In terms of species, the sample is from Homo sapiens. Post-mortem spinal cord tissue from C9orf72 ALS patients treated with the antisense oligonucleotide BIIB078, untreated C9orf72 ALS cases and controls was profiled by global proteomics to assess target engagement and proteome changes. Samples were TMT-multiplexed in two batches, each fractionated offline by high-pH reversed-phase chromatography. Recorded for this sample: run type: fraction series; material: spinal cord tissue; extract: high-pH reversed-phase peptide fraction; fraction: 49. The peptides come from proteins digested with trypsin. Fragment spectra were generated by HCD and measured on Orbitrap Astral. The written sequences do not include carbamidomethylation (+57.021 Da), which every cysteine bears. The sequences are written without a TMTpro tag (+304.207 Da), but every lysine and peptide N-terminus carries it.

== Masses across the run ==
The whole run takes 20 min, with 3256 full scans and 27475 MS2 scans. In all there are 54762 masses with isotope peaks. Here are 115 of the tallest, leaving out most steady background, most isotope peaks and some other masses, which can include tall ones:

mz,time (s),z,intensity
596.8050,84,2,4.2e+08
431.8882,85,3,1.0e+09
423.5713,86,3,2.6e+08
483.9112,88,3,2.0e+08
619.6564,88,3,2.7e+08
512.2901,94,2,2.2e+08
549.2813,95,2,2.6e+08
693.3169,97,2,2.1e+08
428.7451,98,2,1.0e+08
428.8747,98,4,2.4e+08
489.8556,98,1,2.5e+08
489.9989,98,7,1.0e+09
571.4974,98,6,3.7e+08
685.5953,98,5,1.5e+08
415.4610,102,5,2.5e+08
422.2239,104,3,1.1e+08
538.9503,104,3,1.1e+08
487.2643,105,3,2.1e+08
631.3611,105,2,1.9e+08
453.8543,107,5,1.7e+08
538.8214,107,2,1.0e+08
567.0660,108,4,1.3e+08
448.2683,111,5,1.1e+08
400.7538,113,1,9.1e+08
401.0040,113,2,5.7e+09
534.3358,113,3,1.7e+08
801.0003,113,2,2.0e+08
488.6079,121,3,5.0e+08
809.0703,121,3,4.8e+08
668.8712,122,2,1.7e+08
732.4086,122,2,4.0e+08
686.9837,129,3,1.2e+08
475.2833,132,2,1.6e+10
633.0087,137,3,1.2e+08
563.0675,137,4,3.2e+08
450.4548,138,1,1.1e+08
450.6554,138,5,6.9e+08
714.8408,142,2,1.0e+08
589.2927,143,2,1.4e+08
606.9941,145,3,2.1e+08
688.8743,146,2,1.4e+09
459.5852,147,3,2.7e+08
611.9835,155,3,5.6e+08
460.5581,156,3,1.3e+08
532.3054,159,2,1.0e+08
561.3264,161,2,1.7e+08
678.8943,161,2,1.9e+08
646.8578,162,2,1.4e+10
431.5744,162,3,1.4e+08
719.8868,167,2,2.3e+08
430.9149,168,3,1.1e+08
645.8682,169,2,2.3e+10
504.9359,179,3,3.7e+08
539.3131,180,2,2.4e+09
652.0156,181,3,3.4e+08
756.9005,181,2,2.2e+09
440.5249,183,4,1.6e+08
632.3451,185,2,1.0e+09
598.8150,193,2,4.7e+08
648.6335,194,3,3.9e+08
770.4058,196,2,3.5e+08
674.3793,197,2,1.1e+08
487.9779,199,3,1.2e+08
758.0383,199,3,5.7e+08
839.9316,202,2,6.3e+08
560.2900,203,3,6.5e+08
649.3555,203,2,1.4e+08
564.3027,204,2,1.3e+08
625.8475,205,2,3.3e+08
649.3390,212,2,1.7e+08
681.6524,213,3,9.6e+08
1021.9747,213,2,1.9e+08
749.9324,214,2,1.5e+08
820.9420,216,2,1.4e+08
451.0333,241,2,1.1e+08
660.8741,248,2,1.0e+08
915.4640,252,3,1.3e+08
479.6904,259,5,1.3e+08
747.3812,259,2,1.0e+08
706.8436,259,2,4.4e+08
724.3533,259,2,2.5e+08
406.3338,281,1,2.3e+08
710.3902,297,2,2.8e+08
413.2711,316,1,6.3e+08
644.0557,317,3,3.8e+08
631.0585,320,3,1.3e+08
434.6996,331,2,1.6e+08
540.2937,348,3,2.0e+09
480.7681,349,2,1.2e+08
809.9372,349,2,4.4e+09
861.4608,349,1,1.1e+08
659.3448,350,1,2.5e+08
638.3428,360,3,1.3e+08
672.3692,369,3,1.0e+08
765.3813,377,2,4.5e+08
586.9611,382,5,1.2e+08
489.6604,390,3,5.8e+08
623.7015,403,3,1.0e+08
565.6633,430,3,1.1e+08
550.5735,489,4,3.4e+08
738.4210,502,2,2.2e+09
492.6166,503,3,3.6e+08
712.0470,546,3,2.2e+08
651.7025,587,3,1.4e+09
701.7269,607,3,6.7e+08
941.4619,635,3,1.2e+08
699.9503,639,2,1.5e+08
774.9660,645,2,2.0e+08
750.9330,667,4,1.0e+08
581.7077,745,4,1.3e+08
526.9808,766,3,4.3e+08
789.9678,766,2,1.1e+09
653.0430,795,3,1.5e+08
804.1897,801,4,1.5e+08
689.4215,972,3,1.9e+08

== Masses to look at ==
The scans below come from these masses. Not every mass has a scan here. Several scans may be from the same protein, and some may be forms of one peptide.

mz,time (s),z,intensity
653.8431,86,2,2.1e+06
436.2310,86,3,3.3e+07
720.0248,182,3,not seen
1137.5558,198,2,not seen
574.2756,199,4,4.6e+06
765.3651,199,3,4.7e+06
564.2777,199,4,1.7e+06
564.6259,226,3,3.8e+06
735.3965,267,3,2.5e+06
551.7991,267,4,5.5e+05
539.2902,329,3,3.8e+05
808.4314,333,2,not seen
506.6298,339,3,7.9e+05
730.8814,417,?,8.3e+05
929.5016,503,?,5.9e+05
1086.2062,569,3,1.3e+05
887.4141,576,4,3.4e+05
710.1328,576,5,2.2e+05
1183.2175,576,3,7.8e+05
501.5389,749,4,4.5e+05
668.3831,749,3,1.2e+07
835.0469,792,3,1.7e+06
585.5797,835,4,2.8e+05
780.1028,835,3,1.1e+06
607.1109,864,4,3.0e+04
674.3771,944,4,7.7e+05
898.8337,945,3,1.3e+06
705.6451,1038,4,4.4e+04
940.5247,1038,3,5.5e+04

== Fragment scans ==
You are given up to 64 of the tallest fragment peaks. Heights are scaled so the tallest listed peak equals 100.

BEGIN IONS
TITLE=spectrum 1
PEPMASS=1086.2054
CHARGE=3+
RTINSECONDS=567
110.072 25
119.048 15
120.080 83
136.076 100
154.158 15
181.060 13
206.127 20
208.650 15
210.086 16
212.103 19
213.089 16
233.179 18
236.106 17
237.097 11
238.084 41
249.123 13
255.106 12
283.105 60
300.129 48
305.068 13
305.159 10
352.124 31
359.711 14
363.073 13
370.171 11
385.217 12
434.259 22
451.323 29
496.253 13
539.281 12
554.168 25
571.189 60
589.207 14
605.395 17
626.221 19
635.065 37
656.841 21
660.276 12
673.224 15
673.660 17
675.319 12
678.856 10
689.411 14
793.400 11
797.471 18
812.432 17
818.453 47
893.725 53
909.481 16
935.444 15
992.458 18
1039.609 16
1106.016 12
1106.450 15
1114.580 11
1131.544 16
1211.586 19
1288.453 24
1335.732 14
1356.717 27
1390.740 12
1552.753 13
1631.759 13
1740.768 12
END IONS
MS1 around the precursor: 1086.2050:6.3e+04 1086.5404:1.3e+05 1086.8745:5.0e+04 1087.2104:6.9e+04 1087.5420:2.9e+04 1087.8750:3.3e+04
Hits: {"ELAAEVEVQDGPNEDGEMFMRPGK": "90%"}
Fragment assignments: immonium F (120.08); b1 (434.26); y1 (451.32); y3 (605.40); y9 2+ (678.86); b4 (689.41); b5 (818.45); y15 2+ (992.46); y6 (1039.61); y17 2+ (1106.02); y19-NH3 2+ (1211.59); y9 (1356.72)

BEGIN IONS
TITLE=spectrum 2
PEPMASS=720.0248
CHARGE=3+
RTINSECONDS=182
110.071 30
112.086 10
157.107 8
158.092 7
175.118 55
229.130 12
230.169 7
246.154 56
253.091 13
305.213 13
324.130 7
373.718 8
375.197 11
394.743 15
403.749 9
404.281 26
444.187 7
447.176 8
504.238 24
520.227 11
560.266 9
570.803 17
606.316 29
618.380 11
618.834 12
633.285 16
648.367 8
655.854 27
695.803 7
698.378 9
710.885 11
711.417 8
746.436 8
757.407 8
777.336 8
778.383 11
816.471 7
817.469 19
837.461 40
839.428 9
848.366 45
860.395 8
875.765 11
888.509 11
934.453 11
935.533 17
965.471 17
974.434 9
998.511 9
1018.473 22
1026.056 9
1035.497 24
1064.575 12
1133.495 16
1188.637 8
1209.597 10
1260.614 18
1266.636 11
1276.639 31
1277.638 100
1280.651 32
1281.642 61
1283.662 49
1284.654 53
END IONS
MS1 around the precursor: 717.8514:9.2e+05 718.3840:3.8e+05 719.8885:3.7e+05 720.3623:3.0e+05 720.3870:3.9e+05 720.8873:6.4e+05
Hits: {"EAIQAAHDAVAQEGQCR": "99%"}
Fragment assignments: immonium H (110.07); immonium R-NH3 (112.09); y1-H2O (157.11); y1-NH3 (158.09); y1 (175.12); tag ion (305.21); internal-AHD (324.13); y4 (520.23); b8 2+ (570.80); b9 2+ (606.32); b3 (618.38); b10 2+ (655.85); b4 (746.44); y6 (777.34); b5 (817.47); b14-H2O 2+ (839.43); y7 (848.37); b6 (888.51); y9 (1018.47); y10 (1133.50)

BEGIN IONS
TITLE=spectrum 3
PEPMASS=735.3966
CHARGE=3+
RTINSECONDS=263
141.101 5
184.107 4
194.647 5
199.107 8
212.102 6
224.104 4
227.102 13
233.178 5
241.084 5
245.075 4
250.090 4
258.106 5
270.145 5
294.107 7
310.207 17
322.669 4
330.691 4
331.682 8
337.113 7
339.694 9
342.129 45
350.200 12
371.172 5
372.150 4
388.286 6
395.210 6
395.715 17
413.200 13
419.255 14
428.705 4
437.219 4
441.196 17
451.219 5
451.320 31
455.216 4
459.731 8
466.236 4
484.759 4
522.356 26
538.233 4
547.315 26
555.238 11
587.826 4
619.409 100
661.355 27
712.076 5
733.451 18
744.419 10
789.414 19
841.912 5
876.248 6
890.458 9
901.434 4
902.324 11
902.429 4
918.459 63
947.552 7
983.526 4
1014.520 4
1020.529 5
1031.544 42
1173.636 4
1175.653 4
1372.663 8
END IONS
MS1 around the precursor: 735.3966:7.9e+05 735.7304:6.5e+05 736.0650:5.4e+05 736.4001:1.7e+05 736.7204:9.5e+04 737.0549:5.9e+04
Hits: {"NQNQELPEDVNPAK": "99%"}
Fragment assignments: internal-NP-CO (184.11); internal-PE-CO (199.11); internal-NP (212.10); internal-PE (227.10); internal-ED (245.08); internal-QE (258.11); y3 2+ (310.21); internal-PED (342.13); internal-NQE (372.15); b1 (419.26); internal-PEDV (441.20); y1 (451.32); internal-LPED (455.22); y2 (522.36); b2 (547.32); internal-PEDVN (555.24); y3 (619.41); b3 (661.36); y4 (733.45); b4 (789.41); a5 (890.46); b5-NH3 (901.43); b5 (918.46); y6 (947.55); b6-NH3 (1014.52); b6 (1031.54); y8 (1173.64); b9 (1372.66)

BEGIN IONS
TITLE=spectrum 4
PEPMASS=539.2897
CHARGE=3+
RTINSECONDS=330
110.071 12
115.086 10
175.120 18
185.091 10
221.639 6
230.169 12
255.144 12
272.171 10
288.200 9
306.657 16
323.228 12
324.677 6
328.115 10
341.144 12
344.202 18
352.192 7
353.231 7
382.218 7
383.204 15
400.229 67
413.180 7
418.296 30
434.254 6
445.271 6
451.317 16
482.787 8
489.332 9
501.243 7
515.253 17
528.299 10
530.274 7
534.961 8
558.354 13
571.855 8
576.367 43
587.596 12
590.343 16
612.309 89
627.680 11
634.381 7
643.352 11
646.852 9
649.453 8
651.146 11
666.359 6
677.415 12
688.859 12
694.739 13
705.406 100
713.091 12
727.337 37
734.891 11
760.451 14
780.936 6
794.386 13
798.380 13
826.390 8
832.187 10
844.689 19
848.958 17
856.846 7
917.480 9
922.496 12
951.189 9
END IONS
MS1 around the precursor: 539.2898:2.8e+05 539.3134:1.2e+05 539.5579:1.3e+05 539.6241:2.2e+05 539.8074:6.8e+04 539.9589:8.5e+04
Hits: {"LASELADPDQPR": "99%"}
Fragment assignments: y1 (175.12); y2-NH3 (255.14); y2 (272.17); y5 2+ (306.66); internal-DPD (328.12); internal-PDQ (341.14); y3-H2O (382.22); y3-NH3 (383.20); y3 (400.23); b1 (418.30); b2 (489.33); y4 (515.25); b3-H2O (558.35); b3 (576.37); y5 (612.31); a4 (677.42); b4 (705.41); y6 (727.34); y7 (798.38)

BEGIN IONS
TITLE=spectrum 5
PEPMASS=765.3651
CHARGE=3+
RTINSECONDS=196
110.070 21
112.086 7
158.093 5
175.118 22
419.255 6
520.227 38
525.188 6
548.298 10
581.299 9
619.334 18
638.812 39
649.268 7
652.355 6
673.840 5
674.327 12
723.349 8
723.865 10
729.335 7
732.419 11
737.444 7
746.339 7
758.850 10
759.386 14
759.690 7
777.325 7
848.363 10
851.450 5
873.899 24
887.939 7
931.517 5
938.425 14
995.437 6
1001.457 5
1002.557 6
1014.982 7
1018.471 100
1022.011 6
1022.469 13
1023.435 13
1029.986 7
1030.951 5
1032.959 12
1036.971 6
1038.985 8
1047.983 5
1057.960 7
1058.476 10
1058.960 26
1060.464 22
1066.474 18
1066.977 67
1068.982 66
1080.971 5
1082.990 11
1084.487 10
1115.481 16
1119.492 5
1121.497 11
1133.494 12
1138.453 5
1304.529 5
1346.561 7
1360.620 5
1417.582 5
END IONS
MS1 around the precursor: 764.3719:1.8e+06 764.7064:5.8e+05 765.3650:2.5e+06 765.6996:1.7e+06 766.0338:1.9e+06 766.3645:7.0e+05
Hits: no reliable match

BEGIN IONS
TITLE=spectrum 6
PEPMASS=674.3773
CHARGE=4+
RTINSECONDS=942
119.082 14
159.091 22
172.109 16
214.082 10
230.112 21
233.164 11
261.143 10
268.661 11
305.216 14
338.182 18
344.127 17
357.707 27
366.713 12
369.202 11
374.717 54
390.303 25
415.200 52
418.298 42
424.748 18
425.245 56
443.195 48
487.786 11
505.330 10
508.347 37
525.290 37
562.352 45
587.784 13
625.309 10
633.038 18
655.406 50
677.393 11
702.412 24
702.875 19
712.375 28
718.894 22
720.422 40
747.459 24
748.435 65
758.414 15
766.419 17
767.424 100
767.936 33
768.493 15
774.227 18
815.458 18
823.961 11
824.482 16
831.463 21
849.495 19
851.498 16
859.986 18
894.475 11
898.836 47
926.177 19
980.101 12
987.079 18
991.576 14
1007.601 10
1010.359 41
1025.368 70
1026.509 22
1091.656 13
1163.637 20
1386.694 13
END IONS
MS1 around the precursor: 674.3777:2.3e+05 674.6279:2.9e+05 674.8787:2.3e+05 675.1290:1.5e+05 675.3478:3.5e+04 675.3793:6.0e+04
Hits: {"ISGWTQALPDMVVSHLFGK": "99%"}
Fragment assignments: immonium W (159.09); tag ion (305.22); internal-SHL (338.18); internal-PDM (344.13); a1 (390.30); b1 (418.30); internal-PDMV (443.20); y6-H2O 2+ (487.79); b2 (505.33); y2 (508.35); b3 (562.35); y3 (655.41); y10 2+ (718.89); b4 (748.44); y11-H2O 2+ (758.41); y11 2+ (767.42); y4 (768.49); y12-NH3 2+ (815.46); y12 2+ (823.96); b5-H2O (831.46); b5 (849.50); precursor 3+ (898.84); y7 (1091.66)

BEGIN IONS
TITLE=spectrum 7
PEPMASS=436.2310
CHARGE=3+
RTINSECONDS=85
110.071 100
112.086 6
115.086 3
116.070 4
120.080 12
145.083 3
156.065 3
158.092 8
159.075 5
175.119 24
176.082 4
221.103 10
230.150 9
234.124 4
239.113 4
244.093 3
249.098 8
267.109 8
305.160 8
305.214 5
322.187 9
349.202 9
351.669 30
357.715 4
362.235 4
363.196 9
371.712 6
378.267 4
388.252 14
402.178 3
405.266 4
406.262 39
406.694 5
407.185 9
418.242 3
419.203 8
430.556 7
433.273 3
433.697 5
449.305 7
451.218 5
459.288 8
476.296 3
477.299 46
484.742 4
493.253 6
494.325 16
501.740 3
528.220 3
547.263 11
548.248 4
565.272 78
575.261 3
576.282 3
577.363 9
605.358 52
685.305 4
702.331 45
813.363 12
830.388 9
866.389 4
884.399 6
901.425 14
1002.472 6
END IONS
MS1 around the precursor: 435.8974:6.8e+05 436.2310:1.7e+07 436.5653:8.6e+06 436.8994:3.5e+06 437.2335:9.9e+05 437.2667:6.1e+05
Hits: {"TAQHENFR": "99%"}
Fragment assignments: immonium H (110.07); immonium R-NH3 (112.09); immonium F (120.08); y1-NH3 (158.09); y1 (175.12); internal-HE-CO (239.11); internal-EN (244.09); internal-HE-H2O (249.10); internal-HE (267.11); y2-NH3 (305.16); tag ion (305.21); y2 (322.19); y5 2+ (351.67); b4-NH3 2+ (363.20); b4 2+ (371.71); a1 (378.27); b1 (406.26); y6-H2O 2+ (406.69); y6-NH3 2+ (407.19); y3-NH3 (419.20); precursor-NH3 3+ (430.56); a2 (449.31); y7 2+ (451.22); b2-H2O (459.29); b2 (477.30); b6-NH3 2+ (484.74); b6 2+ (493.25); internal-HENF (528.22); y4-H2O (547.26); y4-NH3 (548.25); y4 (565.27); a3 (577.36); b3 (605.36); y5-NH3 (685.31); y5 (702.33); y6-NH3 (813.36); y6 (830.39); y7-NH3 (884.40); y7 (901.43)

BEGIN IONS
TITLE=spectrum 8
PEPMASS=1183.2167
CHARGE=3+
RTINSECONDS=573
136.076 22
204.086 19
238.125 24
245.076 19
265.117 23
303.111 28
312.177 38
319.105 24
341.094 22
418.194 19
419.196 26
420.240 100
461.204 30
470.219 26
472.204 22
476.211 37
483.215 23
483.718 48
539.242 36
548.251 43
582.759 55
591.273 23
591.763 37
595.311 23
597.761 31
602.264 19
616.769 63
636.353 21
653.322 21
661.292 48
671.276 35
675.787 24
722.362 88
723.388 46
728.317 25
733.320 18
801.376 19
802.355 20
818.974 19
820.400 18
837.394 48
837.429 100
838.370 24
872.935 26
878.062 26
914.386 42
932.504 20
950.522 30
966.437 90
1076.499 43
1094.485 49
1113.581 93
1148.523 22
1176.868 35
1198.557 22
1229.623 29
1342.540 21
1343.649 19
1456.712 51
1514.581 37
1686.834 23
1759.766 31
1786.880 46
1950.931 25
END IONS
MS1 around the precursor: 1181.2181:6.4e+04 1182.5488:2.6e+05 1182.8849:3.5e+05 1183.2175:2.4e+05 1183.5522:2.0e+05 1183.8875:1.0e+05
Hits: {"DSSQDEQSCAAIYTTQLDDYLGGSPVQHR selected as M+2": "99%"}
Fragment assignments: immonium Y (136.08); internal-DE (245.08); internal-YT (265.12); internal-CAA (303.11); y2 (312.18); internal-SCA (319.11); b1 (420.24); internal-QLDD (472.20); y5 (636.35); b4 (722.36); y6 (723.39); y8-NH3 (820.40); b5 (837.39); y8 (837.43); y9-H2O (932.50); y9 (950.52); b6 (966.44); b7-H2O (1076.50); b7 (1094.49); y10 (1113.58); precursor-NH3 3+ (1176.87); y12 (1343.65); y13 (1456.71); b13 (1759.77); y16 (1786.88)

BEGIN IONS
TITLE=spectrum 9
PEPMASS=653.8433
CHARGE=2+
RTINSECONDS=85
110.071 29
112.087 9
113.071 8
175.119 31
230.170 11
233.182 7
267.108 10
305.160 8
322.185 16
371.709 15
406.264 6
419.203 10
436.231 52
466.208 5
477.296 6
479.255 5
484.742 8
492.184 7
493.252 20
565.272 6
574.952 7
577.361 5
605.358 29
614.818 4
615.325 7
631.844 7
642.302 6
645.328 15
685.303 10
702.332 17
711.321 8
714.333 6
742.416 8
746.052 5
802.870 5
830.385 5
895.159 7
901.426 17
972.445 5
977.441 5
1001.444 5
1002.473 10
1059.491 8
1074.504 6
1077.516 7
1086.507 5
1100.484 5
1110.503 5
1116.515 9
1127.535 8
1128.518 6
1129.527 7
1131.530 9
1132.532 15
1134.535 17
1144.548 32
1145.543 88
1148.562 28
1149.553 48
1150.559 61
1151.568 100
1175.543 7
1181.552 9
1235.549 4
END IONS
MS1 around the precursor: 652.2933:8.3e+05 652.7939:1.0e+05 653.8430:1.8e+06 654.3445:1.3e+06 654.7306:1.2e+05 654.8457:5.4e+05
The same neutral mass as scan 7, in a different charge state and at about the same time. The peaks in common include scan 7's b4 2+, b6 2+, y1, y2, y4, y5, y6 and y7.
Hits: {"TAQHENFR": "99%"}
Fragment assignments: immonium H (110.07); immonium R-NH3 (112.09); y1 (175.12); y2-NH3 (305.16); y2 (322.19); b4 2+ (371.71); b1 (406.26); y3-NH3 (419.20); y3 (436.23); b2 (477.30); b6-NH3 2+ (484.74); b6 2+ (493.25); y4 (565.27); a3 (577.36); b3 (605.36); precursor-NH3 2+ (645.33); y5-NH3 (685.30); y5 (702.33); b4 (742.42); y6 (830.39); y7 (901.43)

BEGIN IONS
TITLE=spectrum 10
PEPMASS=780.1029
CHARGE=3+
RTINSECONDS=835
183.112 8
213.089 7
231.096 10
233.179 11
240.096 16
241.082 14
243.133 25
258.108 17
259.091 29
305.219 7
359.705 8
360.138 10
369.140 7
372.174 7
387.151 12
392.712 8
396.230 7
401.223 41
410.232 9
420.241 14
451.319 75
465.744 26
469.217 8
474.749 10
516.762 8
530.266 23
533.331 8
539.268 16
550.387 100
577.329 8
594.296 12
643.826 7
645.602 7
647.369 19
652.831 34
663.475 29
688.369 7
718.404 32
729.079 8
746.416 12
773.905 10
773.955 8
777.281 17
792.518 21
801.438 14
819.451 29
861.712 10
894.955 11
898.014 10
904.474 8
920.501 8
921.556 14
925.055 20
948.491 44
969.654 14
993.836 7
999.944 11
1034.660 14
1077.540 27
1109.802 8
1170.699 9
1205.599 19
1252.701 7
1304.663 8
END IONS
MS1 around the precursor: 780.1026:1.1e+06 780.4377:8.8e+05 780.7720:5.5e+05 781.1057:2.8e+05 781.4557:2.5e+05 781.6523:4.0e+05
Hits: {"DINATEEQVLEEIVK": "99%"}
Fragment assignments: internal-TE-H2O (213.09); internal-TE (231.10); internal-EQ-H2O (240.10); internal-EE-H2O (241.08); internal-LE (243.13); internal-EQ (258.11); internal-EE (259.09); internal-TEE (360.14); internal-EEQ-H2O (369.14); internal-LEE (372.17); internal-EEQ (387.15); b1 (420.24); y1 (451.32); b2 (533.33); y2 (550.39); b3 (647.37); y3 (663.48); b4 (718.40); y4 (792.52); b5-H2O (801.44); b5 (819.45); a6 (920.50); y5 (921.56); b6 (948.49); b7 (1077.54); b8 (1205.60); b9 (1304.66)

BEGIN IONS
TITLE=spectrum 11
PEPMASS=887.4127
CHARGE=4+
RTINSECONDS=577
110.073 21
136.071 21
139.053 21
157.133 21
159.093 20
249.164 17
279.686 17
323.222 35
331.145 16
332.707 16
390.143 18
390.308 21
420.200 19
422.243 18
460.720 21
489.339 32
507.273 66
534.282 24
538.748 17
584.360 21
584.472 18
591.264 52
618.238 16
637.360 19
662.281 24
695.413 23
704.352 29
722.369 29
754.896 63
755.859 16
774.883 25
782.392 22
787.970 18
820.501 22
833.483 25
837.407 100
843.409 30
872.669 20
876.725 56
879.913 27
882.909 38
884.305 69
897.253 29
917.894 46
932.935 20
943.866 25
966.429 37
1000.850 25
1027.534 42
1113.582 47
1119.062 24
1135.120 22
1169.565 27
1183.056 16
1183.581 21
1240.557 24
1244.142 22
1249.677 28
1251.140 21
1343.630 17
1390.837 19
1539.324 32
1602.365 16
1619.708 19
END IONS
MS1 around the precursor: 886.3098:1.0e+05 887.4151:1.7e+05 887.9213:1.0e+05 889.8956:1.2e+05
Hits: {"DSSQDEQSCAAIYTTQLDDYLGGSPVQHR selected as M+1": "70%"}
Fragment assignments: immonium H (110.07); internal-SCAA (390.14); b2 (507.27); b4-H2O (704.35); b4 (722.37); b5 (837.41); y15 2+ (843.41); precursor-NH3 4+ (882.91); b6 (966.43); y10 (1113.58); y21 2+ (1183.06); y12 (1343.63)

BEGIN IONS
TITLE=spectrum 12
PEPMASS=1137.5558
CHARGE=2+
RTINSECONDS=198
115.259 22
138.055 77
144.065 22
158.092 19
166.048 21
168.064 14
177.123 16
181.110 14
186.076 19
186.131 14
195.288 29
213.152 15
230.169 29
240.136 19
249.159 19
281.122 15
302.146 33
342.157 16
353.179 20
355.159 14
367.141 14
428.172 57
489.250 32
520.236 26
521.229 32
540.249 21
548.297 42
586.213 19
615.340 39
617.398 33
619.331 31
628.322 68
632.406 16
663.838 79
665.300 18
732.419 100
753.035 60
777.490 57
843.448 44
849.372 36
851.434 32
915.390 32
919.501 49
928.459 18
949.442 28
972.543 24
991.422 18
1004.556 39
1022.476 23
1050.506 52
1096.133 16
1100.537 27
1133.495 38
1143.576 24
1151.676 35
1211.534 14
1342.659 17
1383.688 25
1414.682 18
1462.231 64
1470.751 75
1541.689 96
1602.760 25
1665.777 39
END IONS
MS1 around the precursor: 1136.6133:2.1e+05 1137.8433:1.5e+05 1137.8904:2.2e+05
Hits: {"NEAIQAAHDAVAQEGQCR selected as M+2": "75%"}
Fragment assignments: y1-NH3 (158.09); b2 (548.30); b3 (619.33); b4 (732.42); b5-NH3 (843.45); y10 (1133.50)

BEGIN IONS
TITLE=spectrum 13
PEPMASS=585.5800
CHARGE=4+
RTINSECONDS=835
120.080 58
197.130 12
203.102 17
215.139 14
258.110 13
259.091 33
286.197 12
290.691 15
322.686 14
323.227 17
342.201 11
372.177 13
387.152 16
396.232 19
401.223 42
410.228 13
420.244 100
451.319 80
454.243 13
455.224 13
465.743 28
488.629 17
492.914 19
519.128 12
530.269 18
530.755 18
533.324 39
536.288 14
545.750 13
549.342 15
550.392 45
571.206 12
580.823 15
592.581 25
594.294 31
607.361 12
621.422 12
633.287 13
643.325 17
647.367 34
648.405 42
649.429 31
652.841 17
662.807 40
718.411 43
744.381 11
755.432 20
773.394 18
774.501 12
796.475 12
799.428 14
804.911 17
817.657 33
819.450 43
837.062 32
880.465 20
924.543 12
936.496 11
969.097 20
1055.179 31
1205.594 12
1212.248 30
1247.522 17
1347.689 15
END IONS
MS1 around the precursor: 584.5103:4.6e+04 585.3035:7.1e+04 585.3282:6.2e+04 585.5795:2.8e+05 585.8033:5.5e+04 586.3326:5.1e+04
Hits: {"DINATEEQVLEEIVK selected as M+1": "99%"}
Fragment assignments: internal-VLE (342.20); internal-LEE (372.18); internal-EEQ (387.15); b1 (420.24); y1 (451.32); b2 (533.32); y2 (550.39); precursor-H2O 4+ (580.82); b3 (647.37); b4 (718.41); y4-H2O (774.50); b5 (819.45); b8 (1205.59)

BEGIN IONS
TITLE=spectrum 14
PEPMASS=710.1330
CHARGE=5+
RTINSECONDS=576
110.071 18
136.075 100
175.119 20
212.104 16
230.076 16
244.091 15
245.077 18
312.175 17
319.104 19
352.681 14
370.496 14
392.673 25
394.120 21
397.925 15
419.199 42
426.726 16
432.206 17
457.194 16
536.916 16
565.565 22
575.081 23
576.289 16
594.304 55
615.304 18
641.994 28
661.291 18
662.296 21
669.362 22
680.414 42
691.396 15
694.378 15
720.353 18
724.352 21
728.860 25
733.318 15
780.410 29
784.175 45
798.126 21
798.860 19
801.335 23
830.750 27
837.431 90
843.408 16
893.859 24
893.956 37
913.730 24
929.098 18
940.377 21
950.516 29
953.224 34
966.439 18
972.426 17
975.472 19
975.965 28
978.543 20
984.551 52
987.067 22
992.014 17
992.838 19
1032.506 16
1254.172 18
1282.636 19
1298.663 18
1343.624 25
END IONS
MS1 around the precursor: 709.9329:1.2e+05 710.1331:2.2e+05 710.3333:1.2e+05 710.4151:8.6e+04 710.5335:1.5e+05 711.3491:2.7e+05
Hits: {"DSSQDEQSCAAIYTTQLDDYLGGSPVQHR selected as M+1": "90%"}
Fragment assignments: immonium H (110.07); immonium Y (136.08); y1 (175.12); y2 (312.18); internal-SCA (319.10); b3-H2O (576.29); b3 (594.30); y13-NH3 2+ (720.35); y13 2+ (728.86); y7 (780.41); y8 (837.43); y15 2+ (843.41); y9 (950.52); b6 (966.44); y17 2+ (975.47); y12 (1343.62)

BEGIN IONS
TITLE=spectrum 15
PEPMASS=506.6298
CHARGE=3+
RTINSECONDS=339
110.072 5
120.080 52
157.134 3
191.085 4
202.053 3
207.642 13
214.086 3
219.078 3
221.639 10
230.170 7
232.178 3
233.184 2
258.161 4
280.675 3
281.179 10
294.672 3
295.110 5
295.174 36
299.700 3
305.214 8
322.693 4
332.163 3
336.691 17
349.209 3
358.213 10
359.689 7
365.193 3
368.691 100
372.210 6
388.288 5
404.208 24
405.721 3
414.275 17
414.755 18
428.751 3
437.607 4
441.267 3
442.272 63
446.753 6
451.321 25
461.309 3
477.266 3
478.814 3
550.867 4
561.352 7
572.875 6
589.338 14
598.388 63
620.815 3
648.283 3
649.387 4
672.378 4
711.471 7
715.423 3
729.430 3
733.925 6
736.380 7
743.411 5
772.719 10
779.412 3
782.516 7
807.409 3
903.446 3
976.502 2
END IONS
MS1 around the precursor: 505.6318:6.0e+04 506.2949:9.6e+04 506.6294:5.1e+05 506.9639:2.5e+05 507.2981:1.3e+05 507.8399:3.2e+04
Hits: {"HFM(ox)AIFK": "99%"}
Fragment assignments: immonium H (110.07); immonium F (120.08); internal-M(ox)A-CO (191.09); internal-M(ox)A (219.08); b1 2+ (221.64); internal-FM(ox) (295.11); b2 2+ (295.17); y2 2+ (299.70); tag ion (305.21); internal-M(ox)AI (332.16); b3-H2O 2+ (359.69); b3 2+ (368.69); b4 2+ (404.21); a1 (414.28); b1 (442.27); y1 (451.32); a2 (561.35); b2 (589.34); y2 (598.39); b3-CH4SO (672.38); y3 (711.47); b3 (736.38); b4-CH4SO (743.41); y4 (782.52); b4 (807.41)

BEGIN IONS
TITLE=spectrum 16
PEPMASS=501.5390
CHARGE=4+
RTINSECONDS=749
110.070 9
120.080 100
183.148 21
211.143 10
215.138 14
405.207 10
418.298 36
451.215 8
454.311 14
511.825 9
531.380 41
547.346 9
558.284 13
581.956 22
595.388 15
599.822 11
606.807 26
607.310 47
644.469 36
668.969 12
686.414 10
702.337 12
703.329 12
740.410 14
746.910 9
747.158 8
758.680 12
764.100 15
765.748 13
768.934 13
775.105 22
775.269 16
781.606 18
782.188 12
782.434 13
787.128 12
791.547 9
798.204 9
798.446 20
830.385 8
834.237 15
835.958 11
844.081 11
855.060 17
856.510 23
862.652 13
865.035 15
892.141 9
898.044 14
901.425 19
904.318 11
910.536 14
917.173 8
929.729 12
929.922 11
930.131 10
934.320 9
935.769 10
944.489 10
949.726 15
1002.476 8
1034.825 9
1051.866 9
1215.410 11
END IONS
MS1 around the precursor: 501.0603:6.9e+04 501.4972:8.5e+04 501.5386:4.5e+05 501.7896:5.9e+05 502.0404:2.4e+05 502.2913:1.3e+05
Against scan 9, this peptide measures about 696.45 Da heavier. Recurring here: scan 9's y5, y6 and y7.
Hits: {"LLLFPLTAQHENFR": "99%"}
Fragment assignments: immonium H (110.07); immonium F (120.08); b1 (418.30); y7 2+ (451.22); b2 (531.38); y9 2+ (558.28); y10 2+ (606.81); b3 (644.47); y5 (702.34); b4 (791.55); y6 (830.39); y7 (901.43); y8 (1002.48)

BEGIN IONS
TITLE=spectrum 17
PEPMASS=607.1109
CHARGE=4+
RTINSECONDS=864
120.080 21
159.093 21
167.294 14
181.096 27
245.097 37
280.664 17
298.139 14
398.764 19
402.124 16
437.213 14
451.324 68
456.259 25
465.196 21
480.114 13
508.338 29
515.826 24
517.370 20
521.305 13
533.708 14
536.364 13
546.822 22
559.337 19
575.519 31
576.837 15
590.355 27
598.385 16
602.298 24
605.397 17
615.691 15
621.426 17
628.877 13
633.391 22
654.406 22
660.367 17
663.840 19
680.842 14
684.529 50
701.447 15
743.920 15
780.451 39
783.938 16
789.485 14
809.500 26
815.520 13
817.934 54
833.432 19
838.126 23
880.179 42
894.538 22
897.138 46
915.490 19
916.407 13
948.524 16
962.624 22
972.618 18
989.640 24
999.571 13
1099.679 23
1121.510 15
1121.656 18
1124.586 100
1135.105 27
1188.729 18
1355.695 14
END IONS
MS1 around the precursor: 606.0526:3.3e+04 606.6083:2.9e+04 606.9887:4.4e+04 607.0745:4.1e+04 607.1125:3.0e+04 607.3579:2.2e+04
Hits: {"GISAFLVPM(ox)PTPGLTLGK selected as M+2": "30%", "GISAFLVPMPTP(ox)GLTLGK selected as M+2": "15%", "GISAFLVP(ox)MPTPGLTLGK selected as M+2": "5%", "GISAFLVPMP(ox)TPGLTLGK selected as M+2": "5%"}
The doubt is over which residue is modified.
Fragment assignments for the first candidate: immonium F (120.08); y1 (451.32); y2 (508.34); a4 (605.40); y3 (621.43); b4 (633.39); b5 (780.45); y7-NH3 (972.62); y7 (989.64)

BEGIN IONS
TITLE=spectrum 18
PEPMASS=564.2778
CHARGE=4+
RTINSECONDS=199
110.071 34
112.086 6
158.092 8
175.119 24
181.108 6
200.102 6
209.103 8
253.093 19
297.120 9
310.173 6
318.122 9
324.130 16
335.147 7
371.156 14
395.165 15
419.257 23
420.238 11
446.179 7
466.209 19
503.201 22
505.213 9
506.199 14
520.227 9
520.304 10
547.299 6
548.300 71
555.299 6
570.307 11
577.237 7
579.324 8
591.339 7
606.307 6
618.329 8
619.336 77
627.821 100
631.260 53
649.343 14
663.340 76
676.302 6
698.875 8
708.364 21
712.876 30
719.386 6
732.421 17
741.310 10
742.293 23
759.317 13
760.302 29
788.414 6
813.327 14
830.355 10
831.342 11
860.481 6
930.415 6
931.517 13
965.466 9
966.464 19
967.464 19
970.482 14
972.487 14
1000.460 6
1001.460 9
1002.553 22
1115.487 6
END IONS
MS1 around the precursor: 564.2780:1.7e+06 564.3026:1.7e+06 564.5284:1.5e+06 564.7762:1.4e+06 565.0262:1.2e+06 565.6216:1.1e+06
Hits: {"NEAIQAAHDAVAQE(-h2o)GQCR": "90%"}
Fragment assignments: immonium H (110.07); immonium R-NH3 (112.09); y1-NH3 (158.09); y1 (175.12); internal-AH-CO (181.11); internal-QA (200.10); internal-AH (209.10); internal-HD (253.09); internal-QE(-h2o)G (297.12); y2-NH3 (318.12); internal-AHD (324.13); y2 (335.15); y6-H2O 2+ (371.16); internal-AAHD (395.17); b1 (419.26); y3-NH3 (446.18); y4-NH3 (503.20); y4 (520.23); a2 (520.30); b2 (548.30); b8 2+ (570.31); a3 (591.34); b3 (619.34); b9 2+ (627.82); y5 (631.26); b10 2+ (663.34); b11 2+ (712.88); b4 (732.42); y6-H2O (741.31); y6-NH3 (742.29); y6 (759.32); y7-NH3 (813.33); y7 (830.36); b5 (860.48); b6 (931.52); y9 (1000.46); b7 (1002.55); y10 (1115.49)

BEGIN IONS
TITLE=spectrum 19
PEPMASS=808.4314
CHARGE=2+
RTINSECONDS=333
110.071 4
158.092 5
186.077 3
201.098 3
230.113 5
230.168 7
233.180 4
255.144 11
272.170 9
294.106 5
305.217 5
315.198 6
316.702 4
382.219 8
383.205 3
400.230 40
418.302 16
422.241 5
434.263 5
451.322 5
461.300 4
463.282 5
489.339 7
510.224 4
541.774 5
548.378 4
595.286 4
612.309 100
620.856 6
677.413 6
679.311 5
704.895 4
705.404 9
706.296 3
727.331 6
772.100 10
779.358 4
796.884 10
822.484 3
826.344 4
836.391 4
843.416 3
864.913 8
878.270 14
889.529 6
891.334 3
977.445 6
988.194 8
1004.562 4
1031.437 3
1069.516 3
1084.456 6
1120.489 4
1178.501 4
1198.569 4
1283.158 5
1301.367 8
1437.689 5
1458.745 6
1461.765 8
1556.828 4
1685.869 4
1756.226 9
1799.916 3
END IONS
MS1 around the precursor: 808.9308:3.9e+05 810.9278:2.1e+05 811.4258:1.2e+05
Same neutral mass as scan 4, at another charge and at about the same time. Shared peaks include that scan's b1, b2, b4, y2, y3, y5 and y6.
Hits: {"LASELADPDQPR": "99%"}
Fragment assignments: y1-NH3 (158.09); y2-NH3 (255.14); y2 (272.17); tag ion (305.22); y3-H2O (382.22); y3-NH3 (383.21); y3 (400.23); b1 (418.30); b2 (489.34); a3 (548.38); y5-NH3 (595.29); y5 (612.31); a4 (677.41); b4 (705.40); y6 (727.33); b6 (889.53); b7 (1004.56); y11 (1198.57)

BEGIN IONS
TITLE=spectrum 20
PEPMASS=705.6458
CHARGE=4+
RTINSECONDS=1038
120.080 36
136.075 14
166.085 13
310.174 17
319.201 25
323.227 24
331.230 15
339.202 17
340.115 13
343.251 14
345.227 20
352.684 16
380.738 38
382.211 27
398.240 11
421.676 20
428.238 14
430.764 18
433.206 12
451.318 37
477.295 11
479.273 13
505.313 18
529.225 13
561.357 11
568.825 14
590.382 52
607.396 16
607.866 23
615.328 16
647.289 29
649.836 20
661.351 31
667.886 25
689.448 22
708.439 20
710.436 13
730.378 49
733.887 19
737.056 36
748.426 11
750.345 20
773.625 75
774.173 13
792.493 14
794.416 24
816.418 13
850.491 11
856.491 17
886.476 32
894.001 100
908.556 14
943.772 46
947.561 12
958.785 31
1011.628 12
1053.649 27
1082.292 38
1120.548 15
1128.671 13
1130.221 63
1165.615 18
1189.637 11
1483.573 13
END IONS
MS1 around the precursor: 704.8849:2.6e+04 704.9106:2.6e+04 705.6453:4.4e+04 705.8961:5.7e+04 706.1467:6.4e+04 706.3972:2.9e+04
Hits: {"ATLVCLISDFYPGAVTVAWK": "90%"}
Fragment assignments: immonium F (120.08); immonium Y (136.08); y2 2+ (319.20); y1 (451.32); b2 (477.30); b3 (590.38); y9-H2O 2+ (607.87); b4 (689.45); y3 (708.44); y5 (908.56)

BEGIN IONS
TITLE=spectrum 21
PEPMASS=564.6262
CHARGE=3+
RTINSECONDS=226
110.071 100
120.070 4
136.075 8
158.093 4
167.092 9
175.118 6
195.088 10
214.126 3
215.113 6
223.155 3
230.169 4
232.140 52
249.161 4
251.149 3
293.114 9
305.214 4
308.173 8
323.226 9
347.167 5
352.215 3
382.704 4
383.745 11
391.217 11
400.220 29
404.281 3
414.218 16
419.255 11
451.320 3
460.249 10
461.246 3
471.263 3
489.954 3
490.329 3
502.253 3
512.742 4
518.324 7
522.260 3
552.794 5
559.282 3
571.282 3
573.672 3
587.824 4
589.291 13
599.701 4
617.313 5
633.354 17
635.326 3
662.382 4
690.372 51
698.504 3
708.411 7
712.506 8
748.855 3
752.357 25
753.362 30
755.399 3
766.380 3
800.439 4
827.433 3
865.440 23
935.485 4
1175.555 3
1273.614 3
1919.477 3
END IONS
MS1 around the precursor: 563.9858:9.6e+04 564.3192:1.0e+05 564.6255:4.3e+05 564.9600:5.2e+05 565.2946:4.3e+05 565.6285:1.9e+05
Hits: {"NVDGHLYELDGR": "99%"}
Fragment assignments: immonium H (110.07); immonium Y (136.08); y1-NH3 (158.09); internal-GH-CO (167.09); y1 (175.12); internal-GH (195.09); y2-NH3 (215.11); internal-HL-CO (223.16); y2 (232.14); internal-HL (251.15); internal-YE (293.11); tag ion (305.21); internal-GHL (308.17); y3 (347.17); b5 2+ (414.22); b1 (419.26); y4 (460.25); a2 (490.33); b2 (518.32); y5-H2O (571.28); y5 (589.29); b3 (633.35); a4 (662.38); b4 (690.37); y6 (752.36); b5 (827.43); y7 (865.44); y11 (1273.61)

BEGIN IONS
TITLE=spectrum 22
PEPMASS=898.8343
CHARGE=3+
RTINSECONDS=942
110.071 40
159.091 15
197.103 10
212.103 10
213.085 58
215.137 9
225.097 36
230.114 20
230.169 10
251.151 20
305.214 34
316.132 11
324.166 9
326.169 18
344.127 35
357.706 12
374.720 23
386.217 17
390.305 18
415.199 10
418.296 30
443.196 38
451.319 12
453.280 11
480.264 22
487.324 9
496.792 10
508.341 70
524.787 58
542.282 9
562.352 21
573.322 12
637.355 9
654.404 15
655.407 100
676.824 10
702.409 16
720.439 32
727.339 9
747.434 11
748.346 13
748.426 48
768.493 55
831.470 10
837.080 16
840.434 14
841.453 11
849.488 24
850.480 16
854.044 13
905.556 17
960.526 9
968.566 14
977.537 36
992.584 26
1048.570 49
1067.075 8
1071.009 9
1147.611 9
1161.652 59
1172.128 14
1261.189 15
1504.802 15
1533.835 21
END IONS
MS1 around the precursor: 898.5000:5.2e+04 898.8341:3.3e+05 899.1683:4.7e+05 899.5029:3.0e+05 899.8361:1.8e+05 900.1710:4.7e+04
Same neutral mass as scan 6, in a different charge state and at about the same time. Recurring here: scan 6's b1, b3, b4, b5, y2, y3 and y4.
Hits: {"ISGWTQALPDMVVSHLFGK": "99%"}
Fragment assignments: immonium H (110.07); immonium W (159.09); internal-SH-CO (197.10); internal-TQ-H2O (212.10); internal-PD (213.09); internal-SH (225.10); internal-TQ (230.11); internal-HL (251.15); tag ion (305.21); internal-VSH (324.17); internal-LPD (326.17); internal-PDM (344.13); a1 (390.31); b1 (418.30); internal-PDMV (443.20); y1 (451.32); y5 2+ (453.28); b2-H2O (487.32); y6 2+ (496.79); y2 (508.34); b3 (562.35); y3 (655.41); a4 (720.44); b4 (748.43); y4 (768.49); b5-H2O (831.47); b5 (849.49); y13-H2O 2+ (850.48); y5 (905.56); b6 (977.54); y6 (992.58); b7 (1048.57); y16 2+ (1067.08); b8 (1161.65); y11 (1533.84)

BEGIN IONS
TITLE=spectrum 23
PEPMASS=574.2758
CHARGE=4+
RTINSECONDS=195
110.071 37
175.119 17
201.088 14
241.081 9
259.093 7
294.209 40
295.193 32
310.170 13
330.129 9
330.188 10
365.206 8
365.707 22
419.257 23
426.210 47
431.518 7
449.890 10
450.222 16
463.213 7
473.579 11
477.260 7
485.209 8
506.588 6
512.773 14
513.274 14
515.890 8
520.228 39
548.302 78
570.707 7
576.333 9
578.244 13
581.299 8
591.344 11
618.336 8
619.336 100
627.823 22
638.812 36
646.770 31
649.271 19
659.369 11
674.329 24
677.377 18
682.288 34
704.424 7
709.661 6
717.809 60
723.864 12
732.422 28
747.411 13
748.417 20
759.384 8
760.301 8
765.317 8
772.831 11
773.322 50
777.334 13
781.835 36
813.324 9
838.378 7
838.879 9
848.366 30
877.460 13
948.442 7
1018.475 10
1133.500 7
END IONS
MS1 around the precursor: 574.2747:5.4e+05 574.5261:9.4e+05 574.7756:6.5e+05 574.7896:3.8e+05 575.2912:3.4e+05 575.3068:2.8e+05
Compared with scan 18, the neutral mass is about 39.99 Da heavier. The peaks in common include scan 18's b1, b2, b3, b4, y1 and y4.
Hits: {"NEAIQAAHDAVAQEGQCR with a sodium ion in place of a proton (+21.982 Da) (unlocalised)": "90%"}
Fragment assignments: immonium H (110.07); y1 (175.12); internal-EA (201.09); b1 (419.26); y11 3+ (431.52); y3 (463.21); y4 (520.23); b2 (548.30); y10 2+ (578.24); a3 (591.34); b3 (619.34); b9 2+ (638.81); y11 2+ (646.77); y5 (649.27); b10 2+ (674.33); y12 2+ (682.29); a4 (704.42); y13 2+ (717.81); b11 2+ (723.86); b4 (732.42); b12 2+ (759.38); y6-NH3 (760.30); y14-H2O 2+ (772.83); y14-NH3 2+ (773.32); y6 (777.33); y14 2+ (781.84); y15 2+ (838.38); y15 2+ iso1 (838.88); y7 (848.37); y9 (1018.48)

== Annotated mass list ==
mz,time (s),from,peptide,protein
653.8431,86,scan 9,TAQHENFR,UCHL1
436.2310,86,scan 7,TAQHENFR,UCHL1
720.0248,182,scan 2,EAIQAAHDAVAQEGQCR,UCHL1
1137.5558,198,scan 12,NEAIQAAHDAVAQEGQCR selected as M+2 (uncertain),"UCHL1, if the peptide is right"
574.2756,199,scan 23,"NEAIQAAHDAVAQEGQCR, carrying a sodium ion in place of a proton (+21.982 Da) at an undetermined site",UCHL1
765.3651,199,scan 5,unlabelled,-
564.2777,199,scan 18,NEAIQAAHDAVAQE(-h2o)GQCR,UCHL1
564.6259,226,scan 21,NVDGHLYELDGR,UCHL1
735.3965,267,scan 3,NQNQELPEDVNPAK,AVIL
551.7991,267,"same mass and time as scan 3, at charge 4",NQNQELPEDVNPAK,AVIL
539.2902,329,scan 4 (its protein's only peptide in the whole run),LASELADPDQPR,SLC20A2 (rests on one peptide)
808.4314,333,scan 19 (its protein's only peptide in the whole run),LASELADPDQPR,SLC20A2 (rests on one peptide)
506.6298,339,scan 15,HFM(ox)AIFK,AVIL
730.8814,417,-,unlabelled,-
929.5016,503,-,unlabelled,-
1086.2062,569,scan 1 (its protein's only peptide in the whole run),ELAAEVEVQDGPNEDGEMFMRPGK,CYC1 (rests on one peptide)
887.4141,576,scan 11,DSSQDEQSCAAIYTTQLDDYLGGSPVQHR selected as M+1 (uncertain),"AVIL, if the peptide is right"
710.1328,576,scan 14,DSSQDEQSCAAIYTTQLDDYLGGSPVQHR selected as M+1,AVIL
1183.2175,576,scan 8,DSSQDEQSCAAIYTTQLDDYLGGSPVQHR selected as M+2,AVIL
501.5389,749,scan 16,LLLFPLTAQHENFR,UCHL1
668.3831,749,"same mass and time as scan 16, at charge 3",LLLFPLTAQHENFR,UCHL1
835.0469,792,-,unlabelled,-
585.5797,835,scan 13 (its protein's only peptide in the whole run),DINATEEQVLEEIVK selected as M+1,ACSS3 (rests on one peptide)
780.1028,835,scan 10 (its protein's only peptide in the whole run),DINATEEQVLEEIVK,ACSS3 (rests on one peptide)
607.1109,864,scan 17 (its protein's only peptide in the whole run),GISAFLVPM(ox)PTPGLTLGK selected as M+2 (only a guess),"ACADS, if the peptide is right (rests on one peptide)"
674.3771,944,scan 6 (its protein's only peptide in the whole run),ISGWTQALPDMVVSHLFGK,NDRG1 (rests on one peptide)
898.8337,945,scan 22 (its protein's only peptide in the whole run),ISGWTQALPDMVVSHLFGK,NDRG1 (rests on one peptide)
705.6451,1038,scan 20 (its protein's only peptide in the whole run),ATLVCLISDFYPGAVTVAWK,Immunoglobulin lambda-1 light chain (P0DOX8) (or a close relative) (rests on one peptide)
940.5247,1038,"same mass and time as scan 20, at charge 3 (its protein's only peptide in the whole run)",ATLVCLISDFYPGAVTVAWK,Immunoglobulin lambda-1 light chain (P0DOX8) (or a close relative) (rests on one peptide)

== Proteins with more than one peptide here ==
- Scans 2, 7, 9, 16, 18, 21 and 23: 5 peptides of Ubiquitin carboxyl-terminal hydrolase isozyme L1 (UCHL1, P09936). These scans cover residues 50-63, 136-153 and 167-178 of its 223 residues. Scan 12 may belong here too.
- Scans 3, 8, 14 and 15: 3 peptides of Advillin (AVIL, O75366). These scans cover residues 66-94, 484-490 and 767-780 of its 819 residues. Scan 11 may belong here too.